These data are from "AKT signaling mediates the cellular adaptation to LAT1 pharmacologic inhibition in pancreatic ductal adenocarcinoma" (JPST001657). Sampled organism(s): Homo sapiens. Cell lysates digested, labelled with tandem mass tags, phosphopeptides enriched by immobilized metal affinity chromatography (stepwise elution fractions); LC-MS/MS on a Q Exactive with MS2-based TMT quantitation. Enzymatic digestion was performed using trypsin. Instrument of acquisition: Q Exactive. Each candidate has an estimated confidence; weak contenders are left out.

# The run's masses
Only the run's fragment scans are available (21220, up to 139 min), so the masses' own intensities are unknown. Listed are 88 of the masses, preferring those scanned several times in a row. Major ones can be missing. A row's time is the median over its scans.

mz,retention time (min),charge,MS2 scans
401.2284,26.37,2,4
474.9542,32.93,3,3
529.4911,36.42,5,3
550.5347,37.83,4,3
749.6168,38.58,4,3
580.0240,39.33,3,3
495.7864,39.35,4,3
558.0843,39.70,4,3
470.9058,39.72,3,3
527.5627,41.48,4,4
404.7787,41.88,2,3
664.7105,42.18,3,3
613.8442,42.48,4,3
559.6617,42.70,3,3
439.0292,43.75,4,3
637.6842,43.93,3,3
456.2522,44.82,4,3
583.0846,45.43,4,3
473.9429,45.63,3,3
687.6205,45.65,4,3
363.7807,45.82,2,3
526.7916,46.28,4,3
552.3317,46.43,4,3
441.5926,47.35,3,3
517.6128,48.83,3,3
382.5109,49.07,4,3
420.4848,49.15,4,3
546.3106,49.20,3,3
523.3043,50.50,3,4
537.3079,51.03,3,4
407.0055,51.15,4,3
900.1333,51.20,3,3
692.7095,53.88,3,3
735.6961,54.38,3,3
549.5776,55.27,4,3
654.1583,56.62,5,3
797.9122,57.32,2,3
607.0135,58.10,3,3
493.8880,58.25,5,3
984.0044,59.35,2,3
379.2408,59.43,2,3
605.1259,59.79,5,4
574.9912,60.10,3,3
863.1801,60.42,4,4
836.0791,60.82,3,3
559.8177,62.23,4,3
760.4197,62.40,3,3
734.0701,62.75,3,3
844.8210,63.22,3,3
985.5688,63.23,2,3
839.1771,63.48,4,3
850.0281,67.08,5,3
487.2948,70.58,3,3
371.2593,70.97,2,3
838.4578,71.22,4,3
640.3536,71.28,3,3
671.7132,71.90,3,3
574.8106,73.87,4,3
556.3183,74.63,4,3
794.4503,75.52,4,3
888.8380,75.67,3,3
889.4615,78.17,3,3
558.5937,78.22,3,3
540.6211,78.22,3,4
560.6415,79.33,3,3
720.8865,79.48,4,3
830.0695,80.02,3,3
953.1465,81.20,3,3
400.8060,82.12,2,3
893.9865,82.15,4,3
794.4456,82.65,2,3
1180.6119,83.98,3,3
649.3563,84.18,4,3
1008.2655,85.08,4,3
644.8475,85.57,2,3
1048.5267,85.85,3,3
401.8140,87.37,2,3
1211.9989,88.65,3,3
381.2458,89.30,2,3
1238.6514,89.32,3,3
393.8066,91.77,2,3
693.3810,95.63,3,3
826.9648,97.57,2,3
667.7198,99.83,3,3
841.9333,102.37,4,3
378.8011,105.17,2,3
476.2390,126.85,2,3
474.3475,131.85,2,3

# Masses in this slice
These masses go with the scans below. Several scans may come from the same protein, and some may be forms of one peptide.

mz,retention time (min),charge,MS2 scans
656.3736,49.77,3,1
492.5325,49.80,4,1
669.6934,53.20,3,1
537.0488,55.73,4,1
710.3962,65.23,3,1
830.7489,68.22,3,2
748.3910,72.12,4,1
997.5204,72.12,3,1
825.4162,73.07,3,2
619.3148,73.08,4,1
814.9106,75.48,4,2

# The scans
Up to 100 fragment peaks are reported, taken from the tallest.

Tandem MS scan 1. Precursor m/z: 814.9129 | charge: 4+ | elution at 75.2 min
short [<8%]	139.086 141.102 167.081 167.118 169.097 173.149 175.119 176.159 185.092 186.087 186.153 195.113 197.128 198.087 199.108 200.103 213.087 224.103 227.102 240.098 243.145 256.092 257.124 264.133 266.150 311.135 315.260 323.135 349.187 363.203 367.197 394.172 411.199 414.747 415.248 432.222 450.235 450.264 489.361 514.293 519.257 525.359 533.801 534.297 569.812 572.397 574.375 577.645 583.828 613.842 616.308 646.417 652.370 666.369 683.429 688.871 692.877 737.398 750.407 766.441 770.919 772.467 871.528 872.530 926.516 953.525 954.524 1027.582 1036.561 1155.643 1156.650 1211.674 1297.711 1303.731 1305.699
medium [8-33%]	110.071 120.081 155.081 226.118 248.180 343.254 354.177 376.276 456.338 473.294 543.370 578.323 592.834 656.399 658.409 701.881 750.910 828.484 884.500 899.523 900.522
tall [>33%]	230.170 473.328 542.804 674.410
Fragment matches:
y1 +K[TMT6plex]: 376.276
y2 +P: 473.328
y4 +GQ: 658.409
y6 +PE: 884.500
b1 +[TMT6plex]-L: 343.254
b2 +L: 456.338
b3 +S: 543.370
b4 +M: 674.410
b6 +PG: 828.484
b7 +A: 899.523
b8 +Q: 1027.582
b10 +GA: 1155.643
b12 +AA: 1297.711
y7-98: 953.525
b3-18: 525.359
b4-18: 656.399
a1: 315.260
a4: 646.417
a7: 871.528
int. GAA: 200.103
int. PGA: 226.118
int. GAQ: 257.124
int. PPA: 266.150
int. PGAQ: 354.177
int. PPPA: 363.203
int. PPAT: 367.197
int. PGAQG: 411.199
cleaved tag: 230.170
a7 13C: 872.530
b7 13C: 900.522
y7-98 13C: 954.524
b10 13C: 1156.650
Call: [TMT6plex]-LLSMPGAQGAAAAGSEPPPATTS[Phospho]PEGQPK[TMT6plex] (favoured) / [TMT6plex]-LLSMPGAQGAAAAGS[Phospho]EPPPATTSPEGQPK[TMT6plex] (outside chance) / [TMT6plex]-LLSMPGAQGAAAAGSEPPPAT[Phospho]TSPEGQPK[TMT6plex] (outside chance) / [TMT6plex]-LLSMPGAQGAAAAGSEPPPATT[Phospho]SPEGQPK[TMT6plex] (outside chance)
These differ only in where the modification sits.

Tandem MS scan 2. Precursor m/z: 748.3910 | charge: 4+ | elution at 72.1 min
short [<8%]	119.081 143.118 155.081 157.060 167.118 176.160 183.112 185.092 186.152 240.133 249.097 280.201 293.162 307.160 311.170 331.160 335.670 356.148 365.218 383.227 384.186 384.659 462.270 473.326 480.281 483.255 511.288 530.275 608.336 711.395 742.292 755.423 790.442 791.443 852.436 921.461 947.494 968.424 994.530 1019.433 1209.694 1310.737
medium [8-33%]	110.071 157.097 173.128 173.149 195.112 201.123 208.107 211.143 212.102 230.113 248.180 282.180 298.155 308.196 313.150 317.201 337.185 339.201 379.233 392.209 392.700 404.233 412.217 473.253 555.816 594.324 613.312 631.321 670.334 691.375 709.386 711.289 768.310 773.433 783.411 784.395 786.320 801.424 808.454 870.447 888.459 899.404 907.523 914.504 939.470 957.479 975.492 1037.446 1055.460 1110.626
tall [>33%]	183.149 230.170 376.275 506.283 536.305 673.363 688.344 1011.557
Fragment matches:
y1 +K[TMT6plex]: 376.275
y2 +C[Carbamidomethyl]: 536.305
y3 +H: 673.363
y3^2+: 337.185
y4 +Q: 801.424
y5 +L: 914.504
y6 +P: 1011.557
y6^2+: 506.283
y7 +V: 1110.626
y7^2+: 555.816
y8 +V: 1209.694
y9 +T: 1310.737
b1 +[TMT6plex]-S: 317.201
b2 +S: 404.233
b6: 786.320
b7 +L: 899.404
y4-18: 783.411
y4-17: 784.395
y4-17^2+: 392.700
y6-17: 994.530
y10-17^2+: 711.395
b3-98: 473.253
b4-98: 530.275
b5-98: 631.321
b5-18: 711.289
b6-98: 688.344
b6-18: 768.310
b8-98: 888.459
b8-18: 968.424
b9-98: 975.492
b9-18: 1055.460
int. SP-28: 157.097
int. PP-28: 167.118
int. LS-28: 173.128
int. LS-18: 183.112
int. PL-28: 183.149
int. SP: 185.092
int. PP: 195.112
int. LS: 201.123
int. PL: 211.143
int. TQ-18: 212.102
int. TQ: 230.113
int. PLA: 282.180
int. PPL: 308.196
int. TQT-18: 313.150
int. TQT: 331.160
int. PLQ: 339.201
int. PPLA: 379.233
int. PLAT: 383.227
int. PPLAT: 480.281
int. PLATQ: 511.288
int. PPLATQ: 608.336
Imm-H: 110.071
cleaved tag: 230.170
Call: [TMT6plex]-SSS[Phospho]GTGLSSPPLATQTVVPLQHC[Carbamidomethyl]K[TMT6plex] (probable) / [TMT6plex]-SS[Phospho]SGTGLSSPPLATQTVVPLQHC[Carbamidomethyl]K[TMT6plex] (outside chance)
These differ only in where the modification sits.

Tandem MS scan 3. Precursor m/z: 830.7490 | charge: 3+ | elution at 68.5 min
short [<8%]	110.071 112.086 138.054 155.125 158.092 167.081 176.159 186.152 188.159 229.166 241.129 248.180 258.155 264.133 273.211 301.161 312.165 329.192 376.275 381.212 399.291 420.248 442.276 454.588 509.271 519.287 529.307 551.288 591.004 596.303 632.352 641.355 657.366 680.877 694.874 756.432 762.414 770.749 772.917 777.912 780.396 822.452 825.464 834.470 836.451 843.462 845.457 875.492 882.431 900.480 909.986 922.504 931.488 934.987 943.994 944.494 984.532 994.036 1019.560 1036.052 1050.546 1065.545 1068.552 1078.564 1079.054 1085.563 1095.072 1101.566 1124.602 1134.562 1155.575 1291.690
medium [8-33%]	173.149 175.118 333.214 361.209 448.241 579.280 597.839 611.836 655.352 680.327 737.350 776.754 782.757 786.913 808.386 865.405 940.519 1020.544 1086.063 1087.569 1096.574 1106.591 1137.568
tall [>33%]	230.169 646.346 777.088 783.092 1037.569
Fragment matches:
y1 +R: 175.118
y10: 1101.566
y10^2+: 551.288
b1 +[TMT6plex]-M: 361.209
b2 +S: 448.241
b3 +M: 579.280
b4 +T: 680.327
b5 +G: 737.350
b6 +A: 808.386
b7 +G: 865.405
b8^2+ +K[TMT6plex]: 611.836
y1-17: 158.092
y2-64: 258.155
y3-64: 329.192
y4-64: 442.276
y5-64: 529.307
y6-64: 657.366
y7-64: 756.432
y8-64: 843.462
y9-64: 940.519
y10-64: 1037.569
y10-64^2+: 519.287
b9-98: 1291.690
b9-98^2+: 646.346
b10-98^2+: 694.874
b12-98^2+: 786.913
b13-98^2+: 836.451
b14-98^2+: 900.480
b15-98^2+: 943.994
b17-98^2+: 1036.052
a1: 333.214
a2: 420.248
a6: 780.396
int. PPSV: 381.212
int. PPSVQ: 509.271
int. PPSVQS: 596.303
Imm-R-17: 112.086
cleaved tag: 230.169
b15-98^2+ 13C: 944.494
Call: [TMT6plex]-MSMTGAGK[TMT6plex]S[Phospho]PPSVQSLAM[Oxidation]R (secure)

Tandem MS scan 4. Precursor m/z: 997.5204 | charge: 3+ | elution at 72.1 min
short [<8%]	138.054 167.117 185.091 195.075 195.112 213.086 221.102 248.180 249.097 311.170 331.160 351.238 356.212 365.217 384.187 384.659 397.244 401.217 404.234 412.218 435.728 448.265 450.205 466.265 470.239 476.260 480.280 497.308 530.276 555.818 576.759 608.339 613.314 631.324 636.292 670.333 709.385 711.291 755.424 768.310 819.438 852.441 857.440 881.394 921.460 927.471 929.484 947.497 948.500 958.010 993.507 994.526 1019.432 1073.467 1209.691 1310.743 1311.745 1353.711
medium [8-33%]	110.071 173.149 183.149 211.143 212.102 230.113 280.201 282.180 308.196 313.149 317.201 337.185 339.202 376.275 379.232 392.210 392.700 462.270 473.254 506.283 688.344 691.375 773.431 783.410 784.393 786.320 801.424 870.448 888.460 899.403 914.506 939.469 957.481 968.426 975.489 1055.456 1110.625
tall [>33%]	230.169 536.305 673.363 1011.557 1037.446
The same neutral mass as scan 2, in a different charge state and at about the same time. Recurring here: that scan's y4, y5, y6, y6^2+, y7, y7^2+, y8 and y9.
Fragment matches:
y1 +K[TMT6plex]: 376.275
y2 +C[Carbamidomethyl]: 536.305
y3 +H: 673.363
y3^2+: 337.185
y4 +Q: 801.424
y4^2+: 401.217
y5 +L: 914.506
y6 +P: 1011.557
y6^2+: 506.283
y7 +V: 1110.625
y7^2+: 555.818
y8 +V: 1209.691
y9 +T: 1310.743
b1 +[TMT6plex]-S: 317.201
b2 +S: 404.234
b6: 786.320
b7 +L: 899.403
b9 +SS: 1073.467
y4-18: 783.410
y4-17: 784.393
y4-17^2+: 392.700
y6-17: 994.526
b3-98: 473.254
b4-98: 530.276
b5-98: 631.324
b5-18: 711.291
b6-98: 688.344
b6-18: 768.310
b7-18: 881.394
b8-98: 888.460
b8-18: 968.426
b9-98: 975.489
b9-18: 1055.456
b13-98: 1353.711
int. PP-28: 167.117
int. PL-28: 183.149
int. SP: 185.091
int. PP: 195.112
int. PL: 211.143
int. TQ-18: 212.102
int. TQ: 230.113
int. PLA: 282.180
int. PPL: 308.196
int. TQT-18: 313.149
int. TQT: 331.160
int. PLQ: 339.202
int. PPLA: 379.232
int. TVVP: 397.244
int. PLQH: 476.260
int. PPLAT: 480.280
int. PPLATQ: 608.339
int. PLQHC[Carbamidomethyl]: 636.292
Imm-H: 110.071
cleaved tag: 230.169
y9 13C: 1311.745
Call: [TMT6plex]-SSS[Phospho]GTGLSSPPLATQTVVPLQHC[Carbamidomethyl]K[TMT6plex] (probable) / [TMT6plex]-SS[Phospho]SGTGLSSPPLATQTVVPLQHC[Carbamidomethyl]K[TMT6plex] (outside chance)
These differ only in where the modification sits.

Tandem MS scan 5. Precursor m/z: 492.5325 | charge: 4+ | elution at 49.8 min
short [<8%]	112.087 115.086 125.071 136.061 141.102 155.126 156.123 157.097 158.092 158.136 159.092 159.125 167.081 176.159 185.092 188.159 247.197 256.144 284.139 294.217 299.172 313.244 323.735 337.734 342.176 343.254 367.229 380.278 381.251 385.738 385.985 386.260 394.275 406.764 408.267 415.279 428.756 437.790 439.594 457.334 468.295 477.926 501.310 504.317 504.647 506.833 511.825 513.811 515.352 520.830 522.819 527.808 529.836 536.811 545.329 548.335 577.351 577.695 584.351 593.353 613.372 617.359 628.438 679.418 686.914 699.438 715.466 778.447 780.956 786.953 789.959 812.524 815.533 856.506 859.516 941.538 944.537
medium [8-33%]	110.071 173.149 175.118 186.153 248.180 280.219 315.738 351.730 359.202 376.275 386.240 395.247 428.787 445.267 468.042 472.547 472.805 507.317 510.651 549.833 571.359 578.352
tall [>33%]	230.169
Fragment matches:
y1 +R: 175.118
y3 +PS: 359.202
y5 +VK[TMT6plex]: 815.533
y5^2+: 408.267
y6^2+ +W: 501.310
y7^2+ +P: 549.833
b1^2+ +[TMT6plex]-K[TMT6plex]: 294.217
b2^2+ +D: 351.730
y1-17: 158.092
y3-17: 342.176
y4-17: 699.438
b3-98^2+: 386.240
b5-98^2+: 527.808
Imm-R-17: 112.087
Imm-W: 159.092
cleaved tag: 230.169
Call: [TMT6plex]-K[TMT6plex]DS[Phospho]PWVK[TMT6plex]PSR (secure)

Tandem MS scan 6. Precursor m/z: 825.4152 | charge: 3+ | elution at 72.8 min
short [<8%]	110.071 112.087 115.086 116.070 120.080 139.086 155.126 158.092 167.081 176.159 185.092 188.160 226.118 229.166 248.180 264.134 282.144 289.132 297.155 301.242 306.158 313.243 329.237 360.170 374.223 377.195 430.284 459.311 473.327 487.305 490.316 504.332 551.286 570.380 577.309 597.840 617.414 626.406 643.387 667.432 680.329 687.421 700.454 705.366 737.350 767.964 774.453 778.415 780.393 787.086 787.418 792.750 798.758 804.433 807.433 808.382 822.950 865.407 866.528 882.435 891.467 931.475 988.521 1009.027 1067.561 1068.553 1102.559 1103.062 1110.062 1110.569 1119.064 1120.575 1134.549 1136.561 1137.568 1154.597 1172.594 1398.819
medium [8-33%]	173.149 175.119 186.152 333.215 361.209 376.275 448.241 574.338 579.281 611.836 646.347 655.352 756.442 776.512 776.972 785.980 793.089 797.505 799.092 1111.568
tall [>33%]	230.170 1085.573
Compared with scan 3, the neutral mass is about 16.00 Da lighter. Shared peaks include that scan's b2, b3, b4, b5, b6, b7, b8^2+ and y1. Shifted by that mass: that scan's y10 to 1085.573.
Fragment matches:
y1 +R: 175.119
y2 +M: 306.158
y3 +A: 377.195
y5 +SL: 577.309
y6 +Q: 705.366
y7 +V: 804.433
y8 +S: 891.467
y9 +P: 988.521
y10 +P: 1085.573
b1 +[TMT6plex]-M: 361.209
b2 +S: 448.241
b3 +M: 579.281
b4 +T: 680.329
b5 +G: 737.350
b6 +A: 808.382
b7 +G: 865.407
b8^2+ +K[TMT6plex]: 611.836
y1-17: 158.092
y2-17: 289.132
y3-17: 360.170
y10-18: 1067.561
y10-17: 1068.553
y11-98: 1154.597
b9-98^2+: 646.347
a1: 333.215
a3: 551.286
a6: 780.393
precursor-98^3+: 792.750
int. PPS-18: 264.134
int. PPS: 282.144
Imm-R-17: 112.087
cleaved tag: 230.170
Call: [TMT6plex]-MSMTGAGK[TMT6plex]S[Phospho]PPSVQSLAMR (secure)

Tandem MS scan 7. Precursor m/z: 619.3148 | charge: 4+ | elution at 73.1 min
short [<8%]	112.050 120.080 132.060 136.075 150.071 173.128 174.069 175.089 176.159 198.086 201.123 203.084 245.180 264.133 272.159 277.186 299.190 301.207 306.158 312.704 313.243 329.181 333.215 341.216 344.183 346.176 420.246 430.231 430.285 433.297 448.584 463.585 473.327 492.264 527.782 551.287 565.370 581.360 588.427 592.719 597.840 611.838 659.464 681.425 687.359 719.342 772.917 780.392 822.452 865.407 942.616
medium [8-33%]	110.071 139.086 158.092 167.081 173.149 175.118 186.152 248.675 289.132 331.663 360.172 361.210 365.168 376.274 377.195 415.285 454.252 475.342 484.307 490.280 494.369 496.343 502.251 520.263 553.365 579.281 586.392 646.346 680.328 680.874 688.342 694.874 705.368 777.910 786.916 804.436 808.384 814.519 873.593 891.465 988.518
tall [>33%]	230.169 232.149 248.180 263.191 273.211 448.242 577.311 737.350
The same neutral mass as scan 6, in a different charge state and at about the same time. Recurring here: scan 6's y1, y2, y3, y5, y6, y7, y8 and y9.
Fragment matches:
y1 +R: 175.118
y2 +M: 306.158
y3 +A: 377.195
y4 +L: 490.280
y5 +S: 577.311
y6 +Q: 705.368
y7 +V: 804.436
y8 +S: 891.465
y9 +P: 988.518
b1 +[TMT6plex]-M: 361.210
b2 +S: 448.242
b3 +M: 579.281
b4 +T: 680.328
b5 +G: 737.350
b6 +A: 808.384
b7 +G: 865.407
b8^2+ +K[TMT6plex]: 611.838
y1-17: 158.092
y2-17: 289.132
y3-17: 360.172
y6-18: 687.359
y6-17: 688.342
y6-18^2+: 344.183
b2-18: 430.231
b5-18: 719.342
b9-98^2+: 646.346
b10-98^2+: 694.874
b12-98^2+: 786.916
a1: 333.215
a2: 420.246
a3: 551.287
a6: 780.392
int. SLA: 272.159
int. QSL: 329.181
cleaved tag: 230.169
Call: [TMT6plex]-MSMTGAGK[TMT6plex]S[Phospho]PPSVQSLAMR (secure)

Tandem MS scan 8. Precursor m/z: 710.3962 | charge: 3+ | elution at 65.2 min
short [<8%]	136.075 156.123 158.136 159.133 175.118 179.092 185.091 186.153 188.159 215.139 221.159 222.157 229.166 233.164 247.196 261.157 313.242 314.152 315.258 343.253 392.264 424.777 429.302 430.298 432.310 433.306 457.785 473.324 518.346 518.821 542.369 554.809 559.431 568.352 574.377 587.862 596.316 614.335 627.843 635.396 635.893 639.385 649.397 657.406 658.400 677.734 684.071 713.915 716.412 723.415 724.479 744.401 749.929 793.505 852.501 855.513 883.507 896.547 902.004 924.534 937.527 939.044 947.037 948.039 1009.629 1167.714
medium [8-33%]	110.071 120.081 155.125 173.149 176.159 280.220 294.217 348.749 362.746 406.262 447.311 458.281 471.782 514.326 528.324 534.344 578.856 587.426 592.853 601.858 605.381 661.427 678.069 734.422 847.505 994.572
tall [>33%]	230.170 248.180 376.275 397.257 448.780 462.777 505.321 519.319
Fragment matches:
y1 +K[TMT6plex]: 376.275
y2 +A: 447.311
y3 +S: 534.344
y4 +A: 605.381
y5 +E: 734.422
y6 +I: 847.505
y7 +F: 994.572
b1 +[TMT6plex]-K[TMT6plex]: 587.426
b1^2+: 294.217
b2 +H: 724.479
b2^2+: 362.746
y2-18: 429.302
y5-18: 716.412
b3-98: 793.505
b3-98^2+: 397.257
b4-98^2+: 462.777
b5-98^2+: 519.319
b6-98^2+: 592.853
b7-98^2+: 649.397
b8-98^2+: 713.915
a1: 559.431
precursor-98^3+: 677.734
int. LF-28: 233.164
int. LF: 261.157
Imm-H: 110.071
Imm-F: 120.081
cleaved tag: 230.170
Call: [TMT6plex]-K[TMT6plex]HS[Phospho]MLFIEASAK[TMT6plex] (secure)

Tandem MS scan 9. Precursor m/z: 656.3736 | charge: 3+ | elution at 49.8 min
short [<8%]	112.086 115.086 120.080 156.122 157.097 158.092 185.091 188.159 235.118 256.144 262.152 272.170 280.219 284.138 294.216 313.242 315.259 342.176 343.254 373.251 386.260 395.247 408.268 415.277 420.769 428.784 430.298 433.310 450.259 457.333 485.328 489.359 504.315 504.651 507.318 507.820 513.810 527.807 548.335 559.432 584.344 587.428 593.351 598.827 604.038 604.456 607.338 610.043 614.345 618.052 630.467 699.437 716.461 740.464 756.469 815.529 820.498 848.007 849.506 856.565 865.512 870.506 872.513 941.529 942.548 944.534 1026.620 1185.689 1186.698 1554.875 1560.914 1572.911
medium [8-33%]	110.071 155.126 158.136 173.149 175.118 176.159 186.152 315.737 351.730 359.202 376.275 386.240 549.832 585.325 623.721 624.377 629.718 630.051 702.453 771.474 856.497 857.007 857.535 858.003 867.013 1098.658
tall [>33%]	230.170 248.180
The same neutral mass as scan 5, in a different charge state and at about the same time. The peaks in common include that scan's b1^2+, b2^2+, y1, y3, y5, y5^2+ and y7^2+.
Fragment matches:
y1 +R: 175.118
y2 +S: 262.152
y3 +P: 359.202
y4 +K[TMT6plex]: 716.461
y5 +V: 815.529
y5^2+: 408.268
y7 +PW: 1098.658
y7^2+: 549.832
b1 +[TMT6plex]-K[TMT6plex]: 587.428
b1^2+: 294.216
b2 +D: 702.453
b2^2+: 351.730
y1-17: 158.092
y3-17: 342.176
y4-17: 699.437
y8-98^2+: 584.344
b3-98: 771.474
b3-98^2+: 386.240
b5-98^2+: 527.807
b9-98^2+: 848.007
a1: 559.432
int. PWVK[TMT6plex]: 740.464
Imm-R-17: 112.086
cleaved tag: 230.170
Call: [TMT6plex]-K[TMT6plex]DS[Phospho]PWVK[TMT6plex]PSR (secure)

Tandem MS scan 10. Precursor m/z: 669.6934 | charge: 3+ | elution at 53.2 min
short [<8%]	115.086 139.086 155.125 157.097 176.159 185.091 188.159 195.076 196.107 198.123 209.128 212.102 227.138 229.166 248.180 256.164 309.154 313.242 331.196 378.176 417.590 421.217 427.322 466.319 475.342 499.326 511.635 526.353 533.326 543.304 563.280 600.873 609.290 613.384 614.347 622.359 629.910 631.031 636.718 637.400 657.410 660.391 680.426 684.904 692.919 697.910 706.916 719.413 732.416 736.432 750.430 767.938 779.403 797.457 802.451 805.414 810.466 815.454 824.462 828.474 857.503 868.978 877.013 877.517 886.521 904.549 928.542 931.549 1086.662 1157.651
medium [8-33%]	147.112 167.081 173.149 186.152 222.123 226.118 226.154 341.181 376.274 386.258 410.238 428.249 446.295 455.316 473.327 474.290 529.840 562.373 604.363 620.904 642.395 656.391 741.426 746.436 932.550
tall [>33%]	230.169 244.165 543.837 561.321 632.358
Fragment matches: nothing assigned
Call: unknown

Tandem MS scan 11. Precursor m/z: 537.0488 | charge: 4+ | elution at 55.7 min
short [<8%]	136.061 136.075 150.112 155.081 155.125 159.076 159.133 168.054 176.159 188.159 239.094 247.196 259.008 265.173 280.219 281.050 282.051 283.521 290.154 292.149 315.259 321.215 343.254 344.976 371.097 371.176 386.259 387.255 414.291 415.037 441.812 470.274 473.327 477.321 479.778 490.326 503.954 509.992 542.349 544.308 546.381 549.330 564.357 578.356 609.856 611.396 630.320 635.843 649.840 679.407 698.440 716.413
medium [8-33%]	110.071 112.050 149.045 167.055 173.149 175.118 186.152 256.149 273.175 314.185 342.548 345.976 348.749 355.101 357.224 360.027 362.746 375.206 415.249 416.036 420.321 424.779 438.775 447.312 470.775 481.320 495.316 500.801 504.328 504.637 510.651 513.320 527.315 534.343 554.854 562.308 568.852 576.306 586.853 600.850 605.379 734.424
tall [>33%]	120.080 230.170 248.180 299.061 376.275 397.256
Compared with scan 8, this peptide measures about 16.00 Da heavier. Shared peaks include that scan's b2^2+, y1, y2, y3, y4 and y5.
Fragment matches:
y1 +K[TMT6plex]: 376.275
y2 +A: 447.312
y3 +S: 534.343
y4 +A: 605.379
y5 +E: 734.424
b2^2+ +[TMT6plex]-K[TMT6plex]H: 362.746
b5^2+ +S[Phospho]M[Oxidation]L: 576.306
b6^2+ +F: 649.840
y5-18: 716.413
y6-18^2+: 415.249
b3-98^2+: 397.256
b4-98^2+: 470.775
b5-98^2+: 527.315
b6-98^2+: 600.850
Imm-H: 110.071
Imm-F: 120.080
cleaved tag: 230.170
Call: [TMT6plex]-K[TMT6plex]HS[Phospho]M[Oxidation]LFIEASAK[TMT6plex] (secure)

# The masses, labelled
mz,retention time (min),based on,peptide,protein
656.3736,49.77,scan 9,[TMT6plex]-K[TMT6plex]DS[Phospho]PWVK[TMT6plex]PSR,EHMT2
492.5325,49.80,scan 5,[TMT6plex]-K[TMT6plex]DS[Phospho]PWVK[TMT6plex]PSR,EHMT2
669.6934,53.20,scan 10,not assigned,-
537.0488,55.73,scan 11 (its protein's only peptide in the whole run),[TMT6plex]-K[TMT6plex]HS[Phospho]M[Oxidation]LFIEASAK[TMT6plex],RAB18 (rests on one peptide)
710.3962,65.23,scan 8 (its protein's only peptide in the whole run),[TMT6plex]-K[TMT6plex]HS[Phospho]MLFIEASAK[TMT6plex],RAB18 (rests on one peptide)
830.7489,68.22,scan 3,[TMT6plex]-MSMTGAGK[TMT6plex]S[Phospho]PPSVQSLAM[Oxidation]R,EHMT2
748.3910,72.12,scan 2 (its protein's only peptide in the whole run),[TMT6plex]-SSS[Phospho]GTGLSSPPLATQTVVPLQHC[Carbamidomethyl]K[TMT6plex] (site uncertain),TMEM39B (rests on one peptide)
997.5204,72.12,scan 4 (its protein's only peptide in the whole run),[TMT6plex]-SSS[Phospho]GTGLSSPPLATQTVVPLQHC[Carbamidomethyl]K[TMT6plex] (site uncertain),TMEM39B (rests on one peptide)
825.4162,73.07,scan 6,[TMT6plex]-MSMTGAGK[TMT6plex]S[Phospho]PPSVQSLAMR,EHMT2
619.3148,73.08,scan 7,[TMT6plex]-MSMTGAGK[TMT6plex]S[Phospho]PPSVQSLAMR,EHMT2
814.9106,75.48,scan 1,[TMT6plex]-LLSMPGAQGAAAAGSEPPPATTS[Phospho]PEGQPK[TMT6plex] (site uncertain),EHMT2

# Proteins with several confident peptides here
- Scans 1, 3, 5, 6, 7 and 9: 3 peptides of Histone-lysine N-methyltransferase EHMT2 (EHMT2, Q96KQ7). These scans cover residues 132-179 and 348-357 of its 1210 residues.